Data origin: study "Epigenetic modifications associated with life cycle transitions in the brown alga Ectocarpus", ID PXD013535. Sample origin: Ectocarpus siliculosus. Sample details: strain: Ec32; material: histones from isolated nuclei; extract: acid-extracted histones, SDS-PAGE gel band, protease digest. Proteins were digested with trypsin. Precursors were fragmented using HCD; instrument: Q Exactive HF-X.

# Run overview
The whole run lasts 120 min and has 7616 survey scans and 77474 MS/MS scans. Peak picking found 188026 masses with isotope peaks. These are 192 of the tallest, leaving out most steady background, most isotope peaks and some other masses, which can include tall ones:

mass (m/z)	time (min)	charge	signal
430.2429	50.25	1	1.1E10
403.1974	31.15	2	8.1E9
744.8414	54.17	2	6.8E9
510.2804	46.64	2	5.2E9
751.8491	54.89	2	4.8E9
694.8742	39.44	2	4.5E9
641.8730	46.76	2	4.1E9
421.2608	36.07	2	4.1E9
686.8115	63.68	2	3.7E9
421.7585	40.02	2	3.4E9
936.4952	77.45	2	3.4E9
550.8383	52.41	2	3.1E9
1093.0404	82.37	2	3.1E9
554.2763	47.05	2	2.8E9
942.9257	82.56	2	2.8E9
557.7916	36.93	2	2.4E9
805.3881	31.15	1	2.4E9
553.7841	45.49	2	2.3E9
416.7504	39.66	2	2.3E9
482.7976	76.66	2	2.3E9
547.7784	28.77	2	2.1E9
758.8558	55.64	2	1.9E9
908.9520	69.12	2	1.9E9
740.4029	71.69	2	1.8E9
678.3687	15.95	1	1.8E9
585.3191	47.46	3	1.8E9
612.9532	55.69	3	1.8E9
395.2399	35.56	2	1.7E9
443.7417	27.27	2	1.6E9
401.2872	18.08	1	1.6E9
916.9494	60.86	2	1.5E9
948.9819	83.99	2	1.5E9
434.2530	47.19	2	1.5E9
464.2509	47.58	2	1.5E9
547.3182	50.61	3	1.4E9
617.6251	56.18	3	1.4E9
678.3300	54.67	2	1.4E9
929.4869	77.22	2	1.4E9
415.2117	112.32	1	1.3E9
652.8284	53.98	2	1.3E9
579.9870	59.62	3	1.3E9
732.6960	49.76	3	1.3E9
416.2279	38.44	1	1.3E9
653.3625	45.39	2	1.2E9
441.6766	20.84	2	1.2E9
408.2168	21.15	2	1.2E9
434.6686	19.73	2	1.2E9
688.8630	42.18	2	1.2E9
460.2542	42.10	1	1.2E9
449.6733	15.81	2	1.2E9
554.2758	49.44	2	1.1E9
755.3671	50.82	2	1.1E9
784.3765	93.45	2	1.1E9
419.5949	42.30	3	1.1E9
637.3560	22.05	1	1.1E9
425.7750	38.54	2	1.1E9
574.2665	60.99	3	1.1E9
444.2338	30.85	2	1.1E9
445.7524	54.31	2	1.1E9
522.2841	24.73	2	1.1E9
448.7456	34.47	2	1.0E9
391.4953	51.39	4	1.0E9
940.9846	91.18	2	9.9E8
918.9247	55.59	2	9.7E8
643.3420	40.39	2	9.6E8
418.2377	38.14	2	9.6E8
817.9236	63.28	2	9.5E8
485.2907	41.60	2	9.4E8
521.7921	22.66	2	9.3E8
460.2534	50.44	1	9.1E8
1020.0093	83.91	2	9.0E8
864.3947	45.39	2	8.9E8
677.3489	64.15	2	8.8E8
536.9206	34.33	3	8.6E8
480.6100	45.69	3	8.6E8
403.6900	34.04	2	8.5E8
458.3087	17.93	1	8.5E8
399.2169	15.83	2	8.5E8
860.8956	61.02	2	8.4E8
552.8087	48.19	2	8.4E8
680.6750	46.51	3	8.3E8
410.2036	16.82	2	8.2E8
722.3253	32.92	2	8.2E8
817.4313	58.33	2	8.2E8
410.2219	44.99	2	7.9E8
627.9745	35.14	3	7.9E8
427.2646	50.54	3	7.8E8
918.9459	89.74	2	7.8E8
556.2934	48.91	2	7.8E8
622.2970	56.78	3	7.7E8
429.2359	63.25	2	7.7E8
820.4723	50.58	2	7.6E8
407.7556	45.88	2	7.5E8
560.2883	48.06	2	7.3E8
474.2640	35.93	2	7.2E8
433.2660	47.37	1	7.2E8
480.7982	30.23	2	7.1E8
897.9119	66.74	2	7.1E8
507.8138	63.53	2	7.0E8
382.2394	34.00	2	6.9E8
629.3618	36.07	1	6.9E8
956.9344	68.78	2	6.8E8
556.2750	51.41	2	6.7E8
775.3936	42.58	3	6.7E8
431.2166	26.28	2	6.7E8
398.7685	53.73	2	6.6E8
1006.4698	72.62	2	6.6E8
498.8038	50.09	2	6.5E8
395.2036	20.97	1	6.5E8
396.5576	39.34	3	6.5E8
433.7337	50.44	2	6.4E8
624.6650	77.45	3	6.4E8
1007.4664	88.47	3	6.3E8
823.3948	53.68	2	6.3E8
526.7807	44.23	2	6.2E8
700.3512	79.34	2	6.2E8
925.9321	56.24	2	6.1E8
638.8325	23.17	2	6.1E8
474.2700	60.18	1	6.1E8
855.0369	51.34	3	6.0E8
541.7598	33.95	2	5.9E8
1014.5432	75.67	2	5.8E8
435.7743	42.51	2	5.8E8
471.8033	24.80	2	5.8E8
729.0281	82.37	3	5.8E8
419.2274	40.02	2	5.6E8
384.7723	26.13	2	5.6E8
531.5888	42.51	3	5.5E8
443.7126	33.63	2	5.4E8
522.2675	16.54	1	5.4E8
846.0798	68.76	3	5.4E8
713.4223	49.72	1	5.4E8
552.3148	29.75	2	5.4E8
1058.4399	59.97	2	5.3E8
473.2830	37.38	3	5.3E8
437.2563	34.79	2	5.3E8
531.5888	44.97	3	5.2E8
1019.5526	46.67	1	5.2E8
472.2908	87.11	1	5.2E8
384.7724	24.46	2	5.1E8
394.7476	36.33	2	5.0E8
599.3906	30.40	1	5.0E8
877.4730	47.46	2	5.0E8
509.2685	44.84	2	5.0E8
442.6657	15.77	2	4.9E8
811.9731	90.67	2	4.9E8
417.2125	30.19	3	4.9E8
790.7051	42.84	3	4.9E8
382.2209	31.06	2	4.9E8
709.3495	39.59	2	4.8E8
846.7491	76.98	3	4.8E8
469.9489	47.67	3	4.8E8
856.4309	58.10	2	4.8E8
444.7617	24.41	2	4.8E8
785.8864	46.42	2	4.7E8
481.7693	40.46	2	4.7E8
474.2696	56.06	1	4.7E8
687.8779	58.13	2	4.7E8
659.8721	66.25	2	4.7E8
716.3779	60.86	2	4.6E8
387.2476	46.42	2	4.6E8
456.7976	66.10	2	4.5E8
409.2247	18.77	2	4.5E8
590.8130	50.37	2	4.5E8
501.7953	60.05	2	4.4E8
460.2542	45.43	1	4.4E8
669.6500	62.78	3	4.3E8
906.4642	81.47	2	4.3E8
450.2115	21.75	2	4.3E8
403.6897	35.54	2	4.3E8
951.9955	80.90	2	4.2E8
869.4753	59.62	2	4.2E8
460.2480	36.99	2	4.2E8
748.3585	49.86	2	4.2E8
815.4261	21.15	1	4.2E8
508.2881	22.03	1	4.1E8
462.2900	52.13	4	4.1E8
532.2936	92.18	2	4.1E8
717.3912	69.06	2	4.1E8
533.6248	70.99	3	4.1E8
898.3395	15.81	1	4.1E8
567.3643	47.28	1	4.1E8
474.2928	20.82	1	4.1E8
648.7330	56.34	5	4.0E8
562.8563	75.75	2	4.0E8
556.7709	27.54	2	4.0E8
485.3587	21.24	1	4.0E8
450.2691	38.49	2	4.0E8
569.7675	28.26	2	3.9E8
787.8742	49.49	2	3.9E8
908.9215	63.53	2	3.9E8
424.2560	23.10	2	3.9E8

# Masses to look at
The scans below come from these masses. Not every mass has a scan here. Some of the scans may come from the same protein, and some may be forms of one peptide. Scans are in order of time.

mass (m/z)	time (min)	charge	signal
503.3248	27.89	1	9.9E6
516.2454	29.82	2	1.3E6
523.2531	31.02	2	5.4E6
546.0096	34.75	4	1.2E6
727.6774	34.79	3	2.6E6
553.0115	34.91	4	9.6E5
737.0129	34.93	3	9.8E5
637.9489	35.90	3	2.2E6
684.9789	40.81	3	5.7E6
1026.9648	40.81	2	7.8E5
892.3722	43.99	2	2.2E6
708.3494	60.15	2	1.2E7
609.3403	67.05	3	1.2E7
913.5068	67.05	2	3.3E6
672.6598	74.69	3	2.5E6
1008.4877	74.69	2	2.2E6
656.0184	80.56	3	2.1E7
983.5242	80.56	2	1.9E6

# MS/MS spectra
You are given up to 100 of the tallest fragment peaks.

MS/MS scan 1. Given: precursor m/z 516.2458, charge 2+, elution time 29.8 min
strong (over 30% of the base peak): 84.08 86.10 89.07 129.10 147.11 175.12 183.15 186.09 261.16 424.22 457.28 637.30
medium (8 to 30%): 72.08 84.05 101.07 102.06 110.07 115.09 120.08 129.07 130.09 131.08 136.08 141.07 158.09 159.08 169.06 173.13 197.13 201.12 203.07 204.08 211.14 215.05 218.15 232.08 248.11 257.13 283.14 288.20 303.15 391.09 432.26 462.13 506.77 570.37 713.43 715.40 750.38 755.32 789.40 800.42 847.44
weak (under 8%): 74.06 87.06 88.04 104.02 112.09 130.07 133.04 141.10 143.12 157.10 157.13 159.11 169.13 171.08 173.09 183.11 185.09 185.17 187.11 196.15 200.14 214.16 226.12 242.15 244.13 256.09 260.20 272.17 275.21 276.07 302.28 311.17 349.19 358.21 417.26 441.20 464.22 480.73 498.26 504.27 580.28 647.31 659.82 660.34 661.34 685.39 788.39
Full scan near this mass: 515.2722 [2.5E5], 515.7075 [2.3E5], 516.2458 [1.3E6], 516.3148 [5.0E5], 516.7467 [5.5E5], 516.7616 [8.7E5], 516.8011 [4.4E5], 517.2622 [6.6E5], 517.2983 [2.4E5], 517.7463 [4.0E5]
Assigned peaks: 72.08 = imm(V); 84.08 = imm(K-NH3); 86.10 = imm(L/I); 87.06 = imm(N); 88.04 = imm(D); 129.10 = y1-H2O; 130.09 = y1-NH3; 133.04 = imm(C(cam)); 147.11 = y1; 204.08 = a2; 232.08 = b2; 244.13 = y2-NH3; 261.16 = y2; 311.17 = int. PVN; 391.09 = int. C[Carbamidomethyl]DD; 441.20 = int. DDIP; 457.28 = y4; 462.13 = b4; 480.73 = y8++; 570.37 = y5; 685.39 = y6; 800.42 = y7
What it could be:
  AC[Carbamidomethyl]DDIPVNK (0.99)
Probably mixed in: ANPLGGSSMAK, 2+, precursor 516.76. Ions: 186.09 = b2; 218.15 = y2; 283.14 = b3; 349.19 = y3; 580.28 = y6; 637.30 = y7; 750.38 = y8; 847.44 = y9

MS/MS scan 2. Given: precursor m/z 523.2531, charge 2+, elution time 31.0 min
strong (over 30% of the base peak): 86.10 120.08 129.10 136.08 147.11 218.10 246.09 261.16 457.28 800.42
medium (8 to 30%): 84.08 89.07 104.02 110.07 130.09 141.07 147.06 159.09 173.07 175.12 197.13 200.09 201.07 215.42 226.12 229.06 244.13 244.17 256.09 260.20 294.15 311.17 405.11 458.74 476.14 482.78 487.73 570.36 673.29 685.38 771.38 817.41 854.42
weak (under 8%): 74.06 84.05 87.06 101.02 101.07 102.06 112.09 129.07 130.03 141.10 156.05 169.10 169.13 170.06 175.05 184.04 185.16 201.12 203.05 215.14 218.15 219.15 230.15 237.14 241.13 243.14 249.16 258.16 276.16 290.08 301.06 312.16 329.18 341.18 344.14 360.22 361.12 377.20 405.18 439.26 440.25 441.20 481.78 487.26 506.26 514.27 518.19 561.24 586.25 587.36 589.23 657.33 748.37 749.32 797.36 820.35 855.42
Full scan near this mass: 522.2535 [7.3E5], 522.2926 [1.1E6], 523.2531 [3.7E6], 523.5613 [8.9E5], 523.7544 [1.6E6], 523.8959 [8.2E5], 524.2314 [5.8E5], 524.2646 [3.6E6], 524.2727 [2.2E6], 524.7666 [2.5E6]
Compared with scan 1, the neutral mass is about 14.01 Da heavier. The peaks in common include scan 1's y1, y2, y4, y5, y6 and y7. Shifted by that mass, divided by the ion's charge: that scan's b2 to 246.09, b4 to 476.14, y8++ to 487.73.
Assigned peaks: 84.08 = imm(K-NH3); 86.10 = imm(L/I); 87.06 = imm(N); 129.10 = y1-H2O; 130.09 = y1-NH3; 147.11 = y1; 218.10 = a2; 243.14 = y2-H2O; 244.13 = y2-NH3; 246.09 = b2; 261.16 = y2; 311.17 = int. PVN; 344.14 = int. DDI; 360.22 = y3; 361.12 = b3; 405.11 = int. C[Propionamide]DD; 439.26 = y4-H2O; 440.25 = y4-NH3; 441.20 = int. DDIP; 457.28 = y4; 476.14 = b4; 487.73 = y8++; 518.19 = int. C[Propionamide]DDI; 561.24 = a5; 570.36 = y5; 589.23 = b5; 685.38 = y6; 800.42 = y7
What it could be:
  AC[Propionamide]DDIPVNK (0.90)

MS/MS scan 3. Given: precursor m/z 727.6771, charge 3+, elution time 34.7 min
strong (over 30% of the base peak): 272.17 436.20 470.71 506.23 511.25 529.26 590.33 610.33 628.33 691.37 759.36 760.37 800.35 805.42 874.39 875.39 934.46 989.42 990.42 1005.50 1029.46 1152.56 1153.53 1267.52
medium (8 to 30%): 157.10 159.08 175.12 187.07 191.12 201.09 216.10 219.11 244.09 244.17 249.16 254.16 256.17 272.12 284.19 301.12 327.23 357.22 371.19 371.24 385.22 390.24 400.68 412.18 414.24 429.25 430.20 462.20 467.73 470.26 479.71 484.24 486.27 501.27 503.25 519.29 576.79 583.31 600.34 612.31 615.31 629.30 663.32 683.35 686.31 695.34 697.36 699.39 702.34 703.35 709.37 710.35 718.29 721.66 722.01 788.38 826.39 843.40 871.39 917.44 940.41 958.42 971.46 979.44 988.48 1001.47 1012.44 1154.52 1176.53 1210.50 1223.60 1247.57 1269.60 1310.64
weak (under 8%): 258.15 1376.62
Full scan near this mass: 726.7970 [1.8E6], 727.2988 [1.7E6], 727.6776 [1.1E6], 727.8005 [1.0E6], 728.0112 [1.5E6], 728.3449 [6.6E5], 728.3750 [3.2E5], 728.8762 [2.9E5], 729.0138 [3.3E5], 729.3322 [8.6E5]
Assigned peaks: 159.08 = int. AS; 191.12 = int. AF-CO; 201.09 = int. AE; 216.10 = int. NT; 219.11 = int. AF; 385.22 = b3; 390.24 = y3; 400.68 = b7++; 436.20 = b8++; 462.20 = int. FAEN; 467.73 = y8++; 470.71 = b9-H2O++; 479.71 = b9++; 501.27 = y4-H2O; 503.25 = y9++; 506.23 = b10-H2O++; 519.29 = y4; 576.79 = y10++; 590.33 = y5; 629.30 = b5; 686.31 = b6; 691.37 = y6; 722.01 = precursor-NH3+++; 788.38 = y7-NH3; 800.35 = b7; 805.42 = y7; 843.40 = a8; 871.39 = b8; 917.44 = y8-NH3; 934.46 = y8; 940.41 = b9-H2O; 958.42 = b9; 988.48 = y9-NH3; 1001.47 = a10; 1005.50 = y9; 1012.44 = b10-NH3; 1029.46 = b10; 1152.56 = y10; 1176.53 = b11; 1223.60 = y11; 1247.57 = b12; 1310.64 = y12; 1376.62 = b13
What it could be:
  RLDEDGNASAFAENTAESRK (0.99)
Probably mixed in: GEGGYDDGSEDVPR, 2+, precursor 726.80. Ions: 175.12 = y1; 187.07 = b2; 244.09 = b3; 272.17 = y2; 301.12 = b4; 371.24 = y3; 486.27 = y4; 615.31 = y5; 702.34 = y6; 759.36 = y7; 874.39 = y8; 989.42 = y9

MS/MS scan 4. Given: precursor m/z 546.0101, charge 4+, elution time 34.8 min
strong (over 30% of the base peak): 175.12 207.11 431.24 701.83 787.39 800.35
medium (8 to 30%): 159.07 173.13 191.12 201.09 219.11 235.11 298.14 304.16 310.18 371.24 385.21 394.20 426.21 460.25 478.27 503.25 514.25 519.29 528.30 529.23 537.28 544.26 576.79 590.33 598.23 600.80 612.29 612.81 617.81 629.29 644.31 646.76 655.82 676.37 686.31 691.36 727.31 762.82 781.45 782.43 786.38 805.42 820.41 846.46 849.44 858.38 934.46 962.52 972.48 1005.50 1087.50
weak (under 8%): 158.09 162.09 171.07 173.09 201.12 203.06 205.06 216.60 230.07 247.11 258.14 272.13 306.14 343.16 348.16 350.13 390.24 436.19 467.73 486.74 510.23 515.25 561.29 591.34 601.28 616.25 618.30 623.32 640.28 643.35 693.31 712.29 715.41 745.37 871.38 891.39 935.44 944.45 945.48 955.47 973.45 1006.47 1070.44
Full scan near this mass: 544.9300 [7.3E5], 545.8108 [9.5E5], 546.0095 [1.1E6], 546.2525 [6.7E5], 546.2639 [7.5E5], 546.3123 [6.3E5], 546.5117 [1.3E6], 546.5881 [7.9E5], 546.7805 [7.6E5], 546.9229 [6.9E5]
The same neutral mass as scan 3, at another charge and at about the same time. Shared peaks include that scan's y5, y6, y7, y8, y8++, y9, y9++ and y10++.
Assigned peaks: 306.14 = b5-H2O++; 348.16 = int. FAE; 385.21 = b3; 390.24 = y3; 394.20 = y7-H2O++; 436.19 = b8++; 467.73 = y8++; 503.25 = y9++; 514.25 = b4; 519.29 = y4; 576.79 = y10++; 590.33 = y5; 629.29 = b5; 655.82 = y12++; 686.31 = b6; 691.36 = y6; 787.39 = y7-H2O; 800.35 = b7; 805.42 = y7; 871.38 = b8; 934.46 = y8; 1005.50 = y9
What it could be:
  RLDEDGNASAFAENTAESRK (0.99)
Probably mixed in: KLEELPAYK, 2+, precursor 545.81. Ions: 310.18 = y2; 478.27 = y4; 781.45 = b7; 849.44 = y7; 962.52 = y8

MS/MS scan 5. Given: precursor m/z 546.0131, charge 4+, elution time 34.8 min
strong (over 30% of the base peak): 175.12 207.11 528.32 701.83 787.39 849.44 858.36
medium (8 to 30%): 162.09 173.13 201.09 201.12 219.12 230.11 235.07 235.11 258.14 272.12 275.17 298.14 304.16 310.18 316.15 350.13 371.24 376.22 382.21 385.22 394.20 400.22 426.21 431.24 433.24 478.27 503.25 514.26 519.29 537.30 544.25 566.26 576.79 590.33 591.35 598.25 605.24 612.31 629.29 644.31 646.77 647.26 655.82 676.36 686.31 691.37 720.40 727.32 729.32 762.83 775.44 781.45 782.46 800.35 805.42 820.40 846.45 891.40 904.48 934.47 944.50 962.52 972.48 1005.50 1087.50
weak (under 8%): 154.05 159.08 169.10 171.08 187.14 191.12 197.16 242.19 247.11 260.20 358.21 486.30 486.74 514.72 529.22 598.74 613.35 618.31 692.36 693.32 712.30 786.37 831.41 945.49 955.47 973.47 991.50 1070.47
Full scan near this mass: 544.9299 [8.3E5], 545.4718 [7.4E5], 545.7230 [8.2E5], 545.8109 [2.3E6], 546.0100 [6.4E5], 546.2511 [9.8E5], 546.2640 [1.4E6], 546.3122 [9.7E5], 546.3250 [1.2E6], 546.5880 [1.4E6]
The same precursor as scan 4 and at about the same time. The peaks in common include scan 4's y5, y6, y7, y8, y9, y9++, y10++ and y12++.
Assigned peaks: 385.22 = b3; 394.20 = y7-H2O++; 503.25 = y9++; 514.26 = b4; 519.29 = y4; 576.79 = y10++; 590.33 = y5; 612.31 = y11++; 629.29 = b5; 655.82 = y12++; 686.31 = b6; 691.37 = y6; 787.39 = y7-H2O; 800.35 = b7; 805.42 = y7; 934.47 = y8; 1005.50 = y9
What it could be:
  RLDEDGNASAFAENTAESRK (0.90)
Probably mixed in: KLEELPAYK, 2+, precursor 545.81. Ions: 242.19 = b2; 310.18 = y2; 478.27 = y4; 591.35 = y5; 720.40 = y6; 781.45 = b7; 849.44 = y7; 962.52 = y8

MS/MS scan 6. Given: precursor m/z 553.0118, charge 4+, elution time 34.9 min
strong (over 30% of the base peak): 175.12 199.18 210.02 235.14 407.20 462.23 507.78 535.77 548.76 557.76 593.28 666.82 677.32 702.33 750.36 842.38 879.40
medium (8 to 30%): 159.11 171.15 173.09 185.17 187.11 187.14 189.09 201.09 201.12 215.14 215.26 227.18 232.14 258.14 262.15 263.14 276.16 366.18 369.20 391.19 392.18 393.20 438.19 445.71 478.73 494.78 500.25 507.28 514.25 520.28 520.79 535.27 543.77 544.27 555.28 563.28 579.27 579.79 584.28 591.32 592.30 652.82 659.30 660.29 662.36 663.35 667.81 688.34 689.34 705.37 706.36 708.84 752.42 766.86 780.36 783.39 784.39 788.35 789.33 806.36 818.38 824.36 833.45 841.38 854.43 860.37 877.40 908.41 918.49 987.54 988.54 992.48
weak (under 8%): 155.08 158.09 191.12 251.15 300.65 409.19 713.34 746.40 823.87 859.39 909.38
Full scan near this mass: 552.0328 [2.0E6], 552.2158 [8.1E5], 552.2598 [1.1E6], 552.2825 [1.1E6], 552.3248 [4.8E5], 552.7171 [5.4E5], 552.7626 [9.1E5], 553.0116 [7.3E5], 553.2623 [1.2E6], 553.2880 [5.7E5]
Assigned peaks: 158.09 = y1-NH3; 175.12 = y1; 262.15 = y2; 391.19 = y3; 393.20 = b6++; 462.23 = y4; 478.73 = b8++; 514.25 = b9++; 548.76 = precursor-NH3++++; 557.76 = b10++; 563.28 = y5; 584.28 = b11-H2O++; 593.28 = b11++; 659.30 = y6-H2O; 660.29 = y6-NH3; 666.82 = b12++; 677.32 = y6; 702.33 = b13++; 766.86 = b14++; 788.35 = y7-H2O; 789.33 = y7-NH3; 806.36 = y7; 823.87 = b15++; 859.39 = y8-H2O; 860.37 = y8-NH3; 877.40 = y8
What it could be:
  RRLDEDGNASAFAENTAESR (0.99)

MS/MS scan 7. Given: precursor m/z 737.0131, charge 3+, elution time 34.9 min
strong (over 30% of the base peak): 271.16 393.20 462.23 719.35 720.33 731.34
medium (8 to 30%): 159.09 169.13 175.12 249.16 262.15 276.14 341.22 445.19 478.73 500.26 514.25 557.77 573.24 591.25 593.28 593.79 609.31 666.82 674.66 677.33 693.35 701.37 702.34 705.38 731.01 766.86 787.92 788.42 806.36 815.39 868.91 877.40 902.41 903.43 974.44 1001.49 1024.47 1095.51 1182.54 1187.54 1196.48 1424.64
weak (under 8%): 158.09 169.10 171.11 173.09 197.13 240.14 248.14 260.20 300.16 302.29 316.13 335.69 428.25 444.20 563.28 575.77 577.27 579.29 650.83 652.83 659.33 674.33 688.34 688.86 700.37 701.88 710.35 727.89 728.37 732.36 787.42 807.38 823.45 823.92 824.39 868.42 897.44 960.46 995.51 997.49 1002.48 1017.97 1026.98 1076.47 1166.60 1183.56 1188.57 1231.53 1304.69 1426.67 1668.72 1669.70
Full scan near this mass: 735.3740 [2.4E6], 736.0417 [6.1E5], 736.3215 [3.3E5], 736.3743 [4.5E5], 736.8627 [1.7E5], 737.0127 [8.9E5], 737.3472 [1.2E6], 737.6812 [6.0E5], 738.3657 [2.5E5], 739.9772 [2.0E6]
Same neutral mass as scan 6, at another charge and at about the same time. Recurring here: that scan's b14++, y1, y2, y4, y5, y6, y7 and y8.
Assigned peaks: 158.09 = y1-NH3; 173.09 = int. TA; 175.12 = y1; 262.15 = y2; 271.16 = b4++; 335.69 = b5++; 393.20 = b6++; 462.23 = y4; 478.73 = b8++; 514.25 = b9++; 557.77 = b10++; 563.28 = y5; 593.28 = b11++; 666.82 = b12++; 677.33 = y6; 702.34 = b13++; 731.01 = precursor-H2O+++; 731.34 = precursor-NH3+++; 766.86 = b14++; 806.36 = y7; 824.39 = b7-H2O; 877.40 = y8; 974.44 = b18++; 1017.97 = b19++; 1024.47 = y9; 1026.98 = y19++; 1095.51 = y10; 1182.54 = y11; 1424.64 = y14; 1668.72 = y16
What it could be:
  RRLDEDGNASAFAENTAESR (0.99)

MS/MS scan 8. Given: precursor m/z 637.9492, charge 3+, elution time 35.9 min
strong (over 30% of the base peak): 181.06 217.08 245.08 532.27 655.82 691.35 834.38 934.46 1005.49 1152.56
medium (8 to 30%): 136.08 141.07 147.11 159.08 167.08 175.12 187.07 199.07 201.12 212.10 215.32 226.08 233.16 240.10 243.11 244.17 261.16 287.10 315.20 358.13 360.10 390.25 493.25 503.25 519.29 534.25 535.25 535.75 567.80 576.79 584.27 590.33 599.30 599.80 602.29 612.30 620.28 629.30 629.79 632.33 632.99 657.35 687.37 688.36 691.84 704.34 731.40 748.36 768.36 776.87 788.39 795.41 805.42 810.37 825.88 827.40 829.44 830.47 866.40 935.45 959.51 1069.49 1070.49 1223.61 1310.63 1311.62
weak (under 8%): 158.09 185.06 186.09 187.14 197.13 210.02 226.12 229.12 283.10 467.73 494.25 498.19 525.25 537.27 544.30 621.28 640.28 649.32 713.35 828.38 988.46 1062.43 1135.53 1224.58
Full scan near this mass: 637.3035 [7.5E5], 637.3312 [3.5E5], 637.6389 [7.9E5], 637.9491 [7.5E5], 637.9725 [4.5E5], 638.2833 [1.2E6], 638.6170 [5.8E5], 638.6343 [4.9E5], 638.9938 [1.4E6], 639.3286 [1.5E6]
Compared with scan 3, this peptide measures about 269.18 Da lighter. Shared peaks include scan 3's y8, y8++, y9, y9++, y10, y10++, y11 and y12.
Assigned peaks: 141.07 = int. AS-H2O; 147.11 = y1; 158.09 = int. NA-CO; 159.08 = int. AS; 186.09 = int. NA; 217.08 = a2; 243.11 = int. GNA; 245.08 = b2; 287.10 = int. DGN; 358.13 = int. DGNA; 360.10 = b3; 390.25 = y3; 467.73 = y8++; 494.25 = y9-H2O++; 503.25 = y9++; 519.29 = y4; 576.79 = y10++; 590.33 = y5; 612.30 = y11++; 655.82 = y12++; 748.36 = y14++; 768.36 = y15-NH3++; 776.87 = y15++; 788.39 = y7-NH3; 805.42 = y7; 825.88 = y16-NH3++; 834.38 = y16++; 934.46 = y8; 988.46 = y9-NH3; 1005.49 = y9; 1135.53 = y10-NH3; 1152.56 = y10; 1223.61 = y11; 1310.63 = y12
What it could be:
  DEDGNASAFAENTAESRK (0.99)

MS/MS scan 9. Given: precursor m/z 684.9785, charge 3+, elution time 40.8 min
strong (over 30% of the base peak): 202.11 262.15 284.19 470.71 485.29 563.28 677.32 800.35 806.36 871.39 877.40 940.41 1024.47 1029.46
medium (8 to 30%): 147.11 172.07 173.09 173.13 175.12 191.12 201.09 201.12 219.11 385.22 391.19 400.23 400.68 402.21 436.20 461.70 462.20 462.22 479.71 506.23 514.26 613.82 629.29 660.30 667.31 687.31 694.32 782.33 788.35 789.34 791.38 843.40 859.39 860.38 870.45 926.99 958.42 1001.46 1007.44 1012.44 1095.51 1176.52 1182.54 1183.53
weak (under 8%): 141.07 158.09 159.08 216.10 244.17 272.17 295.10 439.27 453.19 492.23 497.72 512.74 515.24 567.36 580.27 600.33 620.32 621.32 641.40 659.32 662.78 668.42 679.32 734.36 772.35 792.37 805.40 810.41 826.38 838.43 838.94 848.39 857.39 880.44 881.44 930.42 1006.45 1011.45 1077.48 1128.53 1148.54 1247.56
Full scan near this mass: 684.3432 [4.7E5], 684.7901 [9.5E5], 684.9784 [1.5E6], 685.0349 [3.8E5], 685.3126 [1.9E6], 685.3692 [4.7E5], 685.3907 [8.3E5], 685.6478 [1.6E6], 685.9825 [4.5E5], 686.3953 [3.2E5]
Relative to scan 3, the neutral mass is about 128.10 Da lighter. Recurring here: scan 3's b7++, b8, b8++, b9, b9++, b10, b11 and b12. Shifted by that mass: scan 3's y3 to 262.15 (y2 here), y4 to 391.19 (y3 here), y6 to 563.28 (y5 here), y7 to 677.32 (y6 here), y8 to 806.36 (y7 here).
Assigned peaks: 141.07 = int. AS-H2O; 158.09 = y1-NH3; 159.08 = int. AS; 172.07 = int. GN; 173.09 = int. TA; 175.12 = y1; 191.12 = int. AF-CO; 201.09 = int. AE; 216.10 = int. NT; 219.11 = int. AF; 262.15 = y2; 385.22 = b3; 391.19 = y3; 400.68 = b7++; 436.20 = b8++; 470.71 = b9-H2O++; 479.71 = b9++; 506.23 = b10-H2O++; 512.74 = y9++; 514.26 = b4; 515.24 = b10++; 563.28 = y5; 629.29 = b5; 659.32 = y6-H2O; 660.30 = y6-NH3; 677.32 = y6; 782.33 = b7-H2O; 788.35 = y7-H2O; 789.34 = y7-NH3; 800.35 = b7; 806.36 = y7; 843.40 = a8; 859.39 = y8-H2O; 860.38 = y8-NH3; 871.39 = b8; 877.40 = y8; 930.42 = a9; 940.41 = b9-H2O; 958.42 = b9; 1001.46 = a10; 1006.45 = y9-H2O; 1007.44 = y9-NH3; 1011.45 = b10-H2O; 1012.44 = b10-NH3; 1024.47 = y9; 1029.46 = b10; 1095.51 = y10; 1148.54 = a11; 1176.52 = b11; 1182.54 = y11; 1247.56 = b12
What it could be:
  RLDEDGNASAFAENTAESR (0.99)

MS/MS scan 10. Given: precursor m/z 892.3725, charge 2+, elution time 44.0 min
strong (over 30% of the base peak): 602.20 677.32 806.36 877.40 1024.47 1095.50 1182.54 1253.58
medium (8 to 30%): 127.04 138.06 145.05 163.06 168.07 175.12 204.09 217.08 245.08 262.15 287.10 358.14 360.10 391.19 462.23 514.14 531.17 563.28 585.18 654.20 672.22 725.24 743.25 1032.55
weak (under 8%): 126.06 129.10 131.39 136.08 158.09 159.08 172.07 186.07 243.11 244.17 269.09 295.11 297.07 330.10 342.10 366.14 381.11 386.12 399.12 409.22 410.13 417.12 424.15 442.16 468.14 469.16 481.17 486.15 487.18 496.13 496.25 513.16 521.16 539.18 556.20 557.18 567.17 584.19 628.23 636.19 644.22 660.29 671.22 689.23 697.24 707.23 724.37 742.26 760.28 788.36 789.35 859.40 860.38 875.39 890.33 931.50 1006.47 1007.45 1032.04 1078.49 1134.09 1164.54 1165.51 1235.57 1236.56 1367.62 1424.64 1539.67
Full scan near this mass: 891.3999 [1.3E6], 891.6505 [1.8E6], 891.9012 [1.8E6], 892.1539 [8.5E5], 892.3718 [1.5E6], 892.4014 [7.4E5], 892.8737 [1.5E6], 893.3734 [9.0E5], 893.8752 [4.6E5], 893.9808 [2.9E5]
Against scan 8, this peptide measures about 128.10 Da lighter. The peaks in common include that scan's b2 and b3. Moved by the same mass: that scan's y3 to 262.15 (y2 here), y4 to 391.19 (y3 here), y5 to 462.23 (y4 here), y7 to 677.32 (y6 here), y8 to 806.36 (y7 here).
Assigned peaks: 158.09 = y1-NH3; 159.08 = int. AS; 172.07 = int. GN; 175.12 = y1; 217.08 = a2; 243.11 = int. GNA; 245.08 = b2; 262.15 = y2; 287.10 = int. DGN; 342.10 = b3-H2O; 358.14 = int. DGNA; 360.10 = b3; 391.19 = y3; 399.12 = b4-H2O; 417.12 = b4; 462.23 = y4; 513.16 = b5-H2O; 514.14 = b5-NH3; 531.17 = b5; 563.28 = y5; 584.19 = b6-H2O; 585.18 = b6-NH3; 602.20 = b6; 660.29 = y6-NH3; 671.22 = b7-H2O; 672.22 = b7-NH3; 677.32 = y6; 689.23 = b7; 742.26 = b8-H2O; 743.25 = b8-NH3; 760.28 = b8; 788.36 = y7-H2O; 806.36 = y7; 860.38 = y8-NH3; 877.40 = y8; 1007.45 = y9-NH3; 1024.47 = y9; 1078.49 = y10-NH3; 1095.50 = y10; 1165.51 = y11-NH3; 1182.54 = y11; 1235.57 = y12-H2O; 1253.58 = y12; 1367.62 = y13; 1424.64 = y14; 1539.67 = y15
What it could be:
  DEDGNASAFAENTAESR (0.99)

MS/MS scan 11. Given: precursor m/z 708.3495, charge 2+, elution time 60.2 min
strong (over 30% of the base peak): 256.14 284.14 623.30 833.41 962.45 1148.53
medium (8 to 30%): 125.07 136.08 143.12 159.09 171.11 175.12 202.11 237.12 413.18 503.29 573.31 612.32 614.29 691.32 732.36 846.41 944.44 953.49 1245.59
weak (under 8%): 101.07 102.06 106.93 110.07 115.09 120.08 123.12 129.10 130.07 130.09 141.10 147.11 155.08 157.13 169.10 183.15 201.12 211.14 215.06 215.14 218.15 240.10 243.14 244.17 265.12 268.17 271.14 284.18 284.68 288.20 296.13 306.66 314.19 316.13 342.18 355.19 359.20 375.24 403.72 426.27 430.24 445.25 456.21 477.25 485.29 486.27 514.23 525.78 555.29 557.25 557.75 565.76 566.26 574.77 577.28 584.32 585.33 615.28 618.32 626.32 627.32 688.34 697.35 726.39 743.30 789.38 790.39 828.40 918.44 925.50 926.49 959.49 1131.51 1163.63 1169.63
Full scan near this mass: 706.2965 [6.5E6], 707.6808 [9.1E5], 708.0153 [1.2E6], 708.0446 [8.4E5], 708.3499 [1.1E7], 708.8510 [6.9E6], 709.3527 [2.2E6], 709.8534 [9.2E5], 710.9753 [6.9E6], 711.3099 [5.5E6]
Assigned peaks: 101.07 = imm(Q); 102.06 = imm(E); 143.12 = a2; 159.09 = imm(W); 171.11 = b2; 175.12 = y1; 183.15 = int. LP-CO; 201.12 = int. SL; 211.14 = int. LP; 256.14 = int. PW-CO; 268.17 = b3; 284.14 = int. PW; 288.20 = y2; 316.13 = int. WE; 375.24 = y3; 413.18 = int. PWE; 485.29 = y4-H2O; 486.27 = y4-NH3; 503.29 = y4; 514.23 = int. PWET; 565.76 = y9-H2O++; 566.26 = y9-NH3++; 574.77 = y9++; 614.29 = y10-H2O++; 618.32 = y5; 623.30 = y10++; 732.36 = y6; 743.30 = int. PWETND; 833.41 = y7; 944.44 = y8-H2O; 962.45 = y8; 1131.51 = y9-NH3; 1148.53 = y9; 1245.59 = y10
What it could be:
  GLPWETNDQSLR (0.99)

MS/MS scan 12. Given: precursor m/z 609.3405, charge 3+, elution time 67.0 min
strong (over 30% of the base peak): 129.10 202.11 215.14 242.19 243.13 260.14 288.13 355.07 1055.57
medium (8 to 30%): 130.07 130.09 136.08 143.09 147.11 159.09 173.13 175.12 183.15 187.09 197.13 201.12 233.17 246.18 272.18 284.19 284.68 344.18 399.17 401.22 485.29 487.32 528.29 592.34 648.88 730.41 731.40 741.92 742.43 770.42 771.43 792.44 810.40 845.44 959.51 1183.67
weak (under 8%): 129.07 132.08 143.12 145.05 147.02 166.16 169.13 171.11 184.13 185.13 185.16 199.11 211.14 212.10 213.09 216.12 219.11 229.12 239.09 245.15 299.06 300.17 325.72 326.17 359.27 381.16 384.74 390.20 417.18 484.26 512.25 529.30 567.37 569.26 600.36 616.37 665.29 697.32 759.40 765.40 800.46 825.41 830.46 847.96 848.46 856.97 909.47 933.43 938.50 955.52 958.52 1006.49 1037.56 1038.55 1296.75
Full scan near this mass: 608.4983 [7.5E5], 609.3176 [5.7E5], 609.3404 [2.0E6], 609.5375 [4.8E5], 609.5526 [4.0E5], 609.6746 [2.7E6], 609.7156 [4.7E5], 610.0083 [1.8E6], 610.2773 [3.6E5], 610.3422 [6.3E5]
Assigned peaks: 129.10 = y1-H2O; 130.09 = y1-NH3; 147.11 = y1; 159.09 = imm(W); 183.15 = int. PL-CO; 201.12 = int. LD-CO; 211.14 = int. PL; 215.14 = a2; 229.12 = int. LD; 242.19 = int. LK; 243.13 = b2; 246.18 = y2; 260.14 = int. TW-CO; 272.18 = int. WL-CO; 288.13 = int. TW; 300.17 = int. WL; 326.17 = b3-H2O; 344.18 = b3; 359.27 = y3; 399.17 = int. ETW-H2O; 401.22 = int. TWL; 417.18 = int. ETW; 487.32 = y4; 512.25 = b4-H2O; 528.29 = y9++; 569.26 = int. PLDNE; 592.34 = y10++; 616.37 = y5; 648.88 = y11++; 697.32 = int. PLDNEQ; 730.41 = y6; 741.92 = y12++; 742.43 = y12++ M+1; 792.44 = y13++; 845.44 = y7; 847.96 = y14-H2O++; 848.46 = y14-NH3++; 856.97 = y14++; 958.52 = y8; 1037.56 = y9-H2O; 1038.55 = y9-NH3; 1055.57 = y9; 1183.67 = y10; 1296.75 = y11
What it could be:
  LETWLKPLDNEQLVK (0.99)

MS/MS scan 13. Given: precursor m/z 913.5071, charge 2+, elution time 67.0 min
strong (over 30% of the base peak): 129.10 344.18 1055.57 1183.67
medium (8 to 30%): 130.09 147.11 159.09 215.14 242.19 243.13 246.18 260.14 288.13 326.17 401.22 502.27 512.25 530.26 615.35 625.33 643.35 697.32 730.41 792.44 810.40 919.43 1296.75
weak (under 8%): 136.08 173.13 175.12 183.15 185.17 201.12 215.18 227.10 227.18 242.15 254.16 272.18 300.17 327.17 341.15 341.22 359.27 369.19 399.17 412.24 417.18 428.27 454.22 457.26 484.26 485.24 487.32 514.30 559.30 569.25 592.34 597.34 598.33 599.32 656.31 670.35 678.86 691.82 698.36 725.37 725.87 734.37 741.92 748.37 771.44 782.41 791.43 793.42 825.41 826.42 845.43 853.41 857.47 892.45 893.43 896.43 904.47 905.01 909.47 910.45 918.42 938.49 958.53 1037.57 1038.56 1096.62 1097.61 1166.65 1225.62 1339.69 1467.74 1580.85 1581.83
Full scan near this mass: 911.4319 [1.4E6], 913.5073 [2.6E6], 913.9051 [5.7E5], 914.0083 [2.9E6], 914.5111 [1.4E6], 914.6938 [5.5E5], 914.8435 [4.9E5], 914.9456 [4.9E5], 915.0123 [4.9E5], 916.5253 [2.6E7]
The same neutral mass as scan 12, in a different charge state and at about the same time. The peaks in common include that scan's y7, y8, y9, y10, y10++, y11, y12++ and y13++.
Assigned peaks: 129.10 = y1-H2O; 130.09 = y1-NH3; 147.11 = y1; 159.09 = imm(W); 215.14 = a2; 242.15 = int. QL; 242.19 = int. LK; 243.13 = b2; 246.18 = y2; 260.14 = int. TW-CO; 272.18 = int. WL-CO; 288.13 = int. TW; 300.17 = int. WL; 326.17 = b3-H2O; 341.22 = int. QLV; 344.18 = b3; 359.27 = y3; 399.17 = int. ETW-H2O; 401.22 = int. TWL; 417.18 = int. ETW; 428.27 = int. WLK; 485.24 = int. NEQL; 487.32 = y4; 502.27 = a4; 512.25 = b4-H2O; 530.26 = b4; 569.25 = int. PLDNE; 592.34 = y10++; 615.35 = a5; 625.33 = b5-H2O; 643.35 = b5; 670.35 = b11++; 697.32 = int. PLDNEQ; 725.37 = b12-H2O++; 725.87 = b12-NH3++; 730.41 = y6; 734.37 = b12++; 741.92 = y12++; 771.44 = b6; 782.41 = b13-NH3++; 792.44 = y13++; 845.43 = y7; 958.53 = y8; 1037.57 = y9-H2O; 1038.56 = y9-NH3; 1055.57 = y9; 1166.65 = y10-NH3; 1183.67 = y10; 1296.75 = y11; 1339.69 = b11; 1467.74 = b12; 1580.85 = b13
What it could be:
  LETWLKPLDNEQLVK (0.99)

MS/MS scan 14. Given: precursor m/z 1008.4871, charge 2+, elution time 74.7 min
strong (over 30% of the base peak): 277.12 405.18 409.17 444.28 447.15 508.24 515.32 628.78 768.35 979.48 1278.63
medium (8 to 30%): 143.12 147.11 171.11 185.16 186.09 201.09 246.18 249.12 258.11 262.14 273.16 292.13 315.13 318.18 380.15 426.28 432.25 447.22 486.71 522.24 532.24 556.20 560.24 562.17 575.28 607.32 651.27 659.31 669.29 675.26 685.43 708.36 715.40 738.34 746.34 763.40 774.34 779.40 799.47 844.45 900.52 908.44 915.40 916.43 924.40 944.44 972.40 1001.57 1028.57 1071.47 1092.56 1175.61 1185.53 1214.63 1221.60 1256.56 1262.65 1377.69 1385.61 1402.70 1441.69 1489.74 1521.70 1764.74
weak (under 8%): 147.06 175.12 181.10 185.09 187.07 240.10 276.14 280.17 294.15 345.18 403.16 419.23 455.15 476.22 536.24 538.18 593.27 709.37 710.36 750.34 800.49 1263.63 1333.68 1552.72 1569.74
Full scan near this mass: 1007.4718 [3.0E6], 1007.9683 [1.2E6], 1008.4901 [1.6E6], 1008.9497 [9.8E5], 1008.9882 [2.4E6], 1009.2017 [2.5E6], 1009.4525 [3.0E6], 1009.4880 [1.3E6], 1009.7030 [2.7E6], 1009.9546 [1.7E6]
Assigned peaks: 143.12 = a2; 147.11 = y1; 171.11 = b2; 262.14 = y2; 318.18 = b3; 345.18 = y3-CH4SO; 405.18 = int. FEQ; 409.17 = y3; 419.23 = a4; 447.22 = b4; 508.24 = y4; 575.28 = b5; 607.32 = y5; 708.36 = y6; 738.34 = b6; 779.40 = y7; 908.44 = y8; 924.40 = b8; 979.48 = y9; 1092.56 = y10; 1214.63 = y12-CH4SO; 1221.60 = y11; 1278.63 = y12; 1377.69 = y13-CH4SO; 1441.69 = y13; 1552.72 = y14-NH3; 1569.74 = y14
What it could be:
  AVFEQYGEIAEATVVM[Oxidation]DK (0.99)

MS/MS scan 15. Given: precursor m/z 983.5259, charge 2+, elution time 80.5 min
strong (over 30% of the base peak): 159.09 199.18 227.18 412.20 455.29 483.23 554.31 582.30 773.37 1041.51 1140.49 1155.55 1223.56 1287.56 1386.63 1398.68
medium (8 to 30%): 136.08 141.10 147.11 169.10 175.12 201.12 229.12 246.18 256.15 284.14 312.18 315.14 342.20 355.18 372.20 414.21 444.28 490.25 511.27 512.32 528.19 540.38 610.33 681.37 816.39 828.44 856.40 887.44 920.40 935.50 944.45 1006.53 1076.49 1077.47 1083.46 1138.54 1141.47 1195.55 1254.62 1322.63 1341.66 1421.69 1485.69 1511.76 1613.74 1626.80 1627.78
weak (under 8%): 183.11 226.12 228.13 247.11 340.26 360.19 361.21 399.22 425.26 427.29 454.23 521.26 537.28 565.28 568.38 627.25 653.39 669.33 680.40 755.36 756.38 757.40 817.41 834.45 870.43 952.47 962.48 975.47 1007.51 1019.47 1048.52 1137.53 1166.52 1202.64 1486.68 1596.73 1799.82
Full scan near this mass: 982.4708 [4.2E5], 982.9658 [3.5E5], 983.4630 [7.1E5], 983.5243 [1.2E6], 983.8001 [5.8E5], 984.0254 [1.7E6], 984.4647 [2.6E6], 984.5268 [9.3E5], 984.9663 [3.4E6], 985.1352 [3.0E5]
Assigned peaks: 175.12 = y1; 199.18 = a2; 226.12 = int. PGA; 227.18 = b2; 312.18 = y2; 340.26 = b3; 342.20 = int. LLD; 399.22 = int. LDIG; 425.26 = y3; 427.29 = a4; 455.29 = b4; 521.26 = y9++; 537.28 = y4-NH3; 540.38 = a5; 554.31 = y4; 568.38 = b5; 669.33 = y5; 756.38 = y14++; 816.39 = y6; 870.43 = y16++; 887.44 = y7; 944.45 = y8; 1041.51 = y9; 1137.53 = y10-H2O; 1138.54 = y10-NH3; 1155.55 = y10; 1254.62 = y11; 1341.66 = y12; 1398.68 = y13; 1511.76 = y14; 1626.80 = y15
What it could be:
  LLLDIGSVNPGAFDEIHR (0.99)
Probably mixed in: APWQVVFGYM[Oxidation]PGEEDVK, 2+, precursor 984.47. Ions: 147.11 = y1; 169.10 = b2; 246.18 = y2; 355.18 = b3; 361.21 = y3; 483.23 = b4; 490.25 = y4; 582.30 = b5; 681.37 = b6; 773.37 = y7; 828.44 = b7; 920.40 = y8; 1048.52 = b9; 1140.49 = y10; 1195.55 = b10; 1287.56 = y11; 1386.63 = y12; 1485.69 = y13; 1799.82 = y15

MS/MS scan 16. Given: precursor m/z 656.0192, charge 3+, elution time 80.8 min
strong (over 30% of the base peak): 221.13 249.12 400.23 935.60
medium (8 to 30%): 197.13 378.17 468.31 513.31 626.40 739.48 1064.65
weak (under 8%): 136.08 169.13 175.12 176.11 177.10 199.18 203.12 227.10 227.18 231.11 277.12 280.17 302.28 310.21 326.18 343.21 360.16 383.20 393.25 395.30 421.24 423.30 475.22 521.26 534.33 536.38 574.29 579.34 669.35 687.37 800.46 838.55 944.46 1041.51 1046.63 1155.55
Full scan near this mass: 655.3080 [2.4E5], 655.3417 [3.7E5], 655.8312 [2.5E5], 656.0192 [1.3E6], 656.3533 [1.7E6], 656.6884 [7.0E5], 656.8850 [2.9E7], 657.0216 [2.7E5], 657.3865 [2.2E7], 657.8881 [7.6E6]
Same neutral mass as scan 15, at another charge and at about the same time. The peaks in common include that scan's b2, y1, y8, y9, y9++ and y10.
Assigned peaks: 175.12 = y1; 199.18 = a2; 227.18 = b2; 521.26 = y9++; 944.46 = y8; 1041.51 = y9; 1155.55 = y10
What it could be:
  LLLDIGSVNPGAFDEIHR (0.90)
Probably mixed in: TFEPVLLLGPAR, 2+, precursor 656.89. Ions: 249.12 = b2; 343.21 = y3; 378.17 = b3; 400.23 = y4; 475.22 = b4; 513.31 = y5; 574.29 = b5; 626.40 = y6; 687.37 = b6; 739.48 = y7; 800.46 = b7; 838.55 = y8; 935.60 = y9; 1064.65 = y10

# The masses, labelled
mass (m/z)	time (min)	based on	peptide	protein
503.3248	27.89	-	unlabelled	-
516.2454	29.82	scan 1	AC[Carbamidomethyl]DDIPVNK	Uncharacterized
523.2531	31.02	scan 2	AC[Propionamide]DDIPVNK	Uncharacterized
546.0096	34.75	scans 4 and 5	RLDEDGNASAFAENTAESRK	Uncharacterized
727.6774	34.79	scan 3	RLDEDGNASAFAENTAESRK	Uncharacterized
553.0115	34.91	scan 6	RRLDEDGNASAFAENTAESR	Uncharacterized
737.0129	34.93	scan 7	RRLDEDGNASAFAENTAESR	Uncharacterized
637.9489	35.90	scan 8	DEDGNASAFAENTAESRK	Uncharacterized
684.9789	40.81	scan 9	RLDEDGNASAFAENTAESR	Uncharacterized
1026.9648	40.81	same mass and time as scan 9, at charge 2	RLDEDGNASAFAENTAESR	Uncharacterized
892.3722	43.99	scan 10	DEDGNASAFAENTAESR	Uncharacterized
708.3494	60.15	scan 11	GLPWETNDQSLR	Uncharacterized
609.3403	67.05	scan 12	LETWLKPLDNEQLVK	Uncharacterized
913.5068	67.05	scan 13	LETWLKPLDNEQLVK	Uncharacterized
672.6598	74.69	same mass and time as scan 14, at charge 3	AVFEQYGEIAEATVVM[Oxidation]DK	Uncharacterized
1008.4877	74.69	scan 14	AVFEQYGEIAEATVVM[Oxidation]DK	Uncharacterized
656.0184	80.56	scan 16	LLLDIGSVNPGAFDEIHR	Uncharacterized
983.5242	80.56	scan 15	LLLDIGSVNPGAFDEIHR	Uncharacterized

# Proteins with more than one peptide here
- Scans 1, 2, 3, 4, 5, 6, 7, 8, 9, 10, 11, 12, 13, 14, 15 and 16: 10 peptides of RRM domain-containing protein (Uncharacterized, D7FN41). These scans cover residues 99-119, 122-163 and 169-198 of its 470 residues.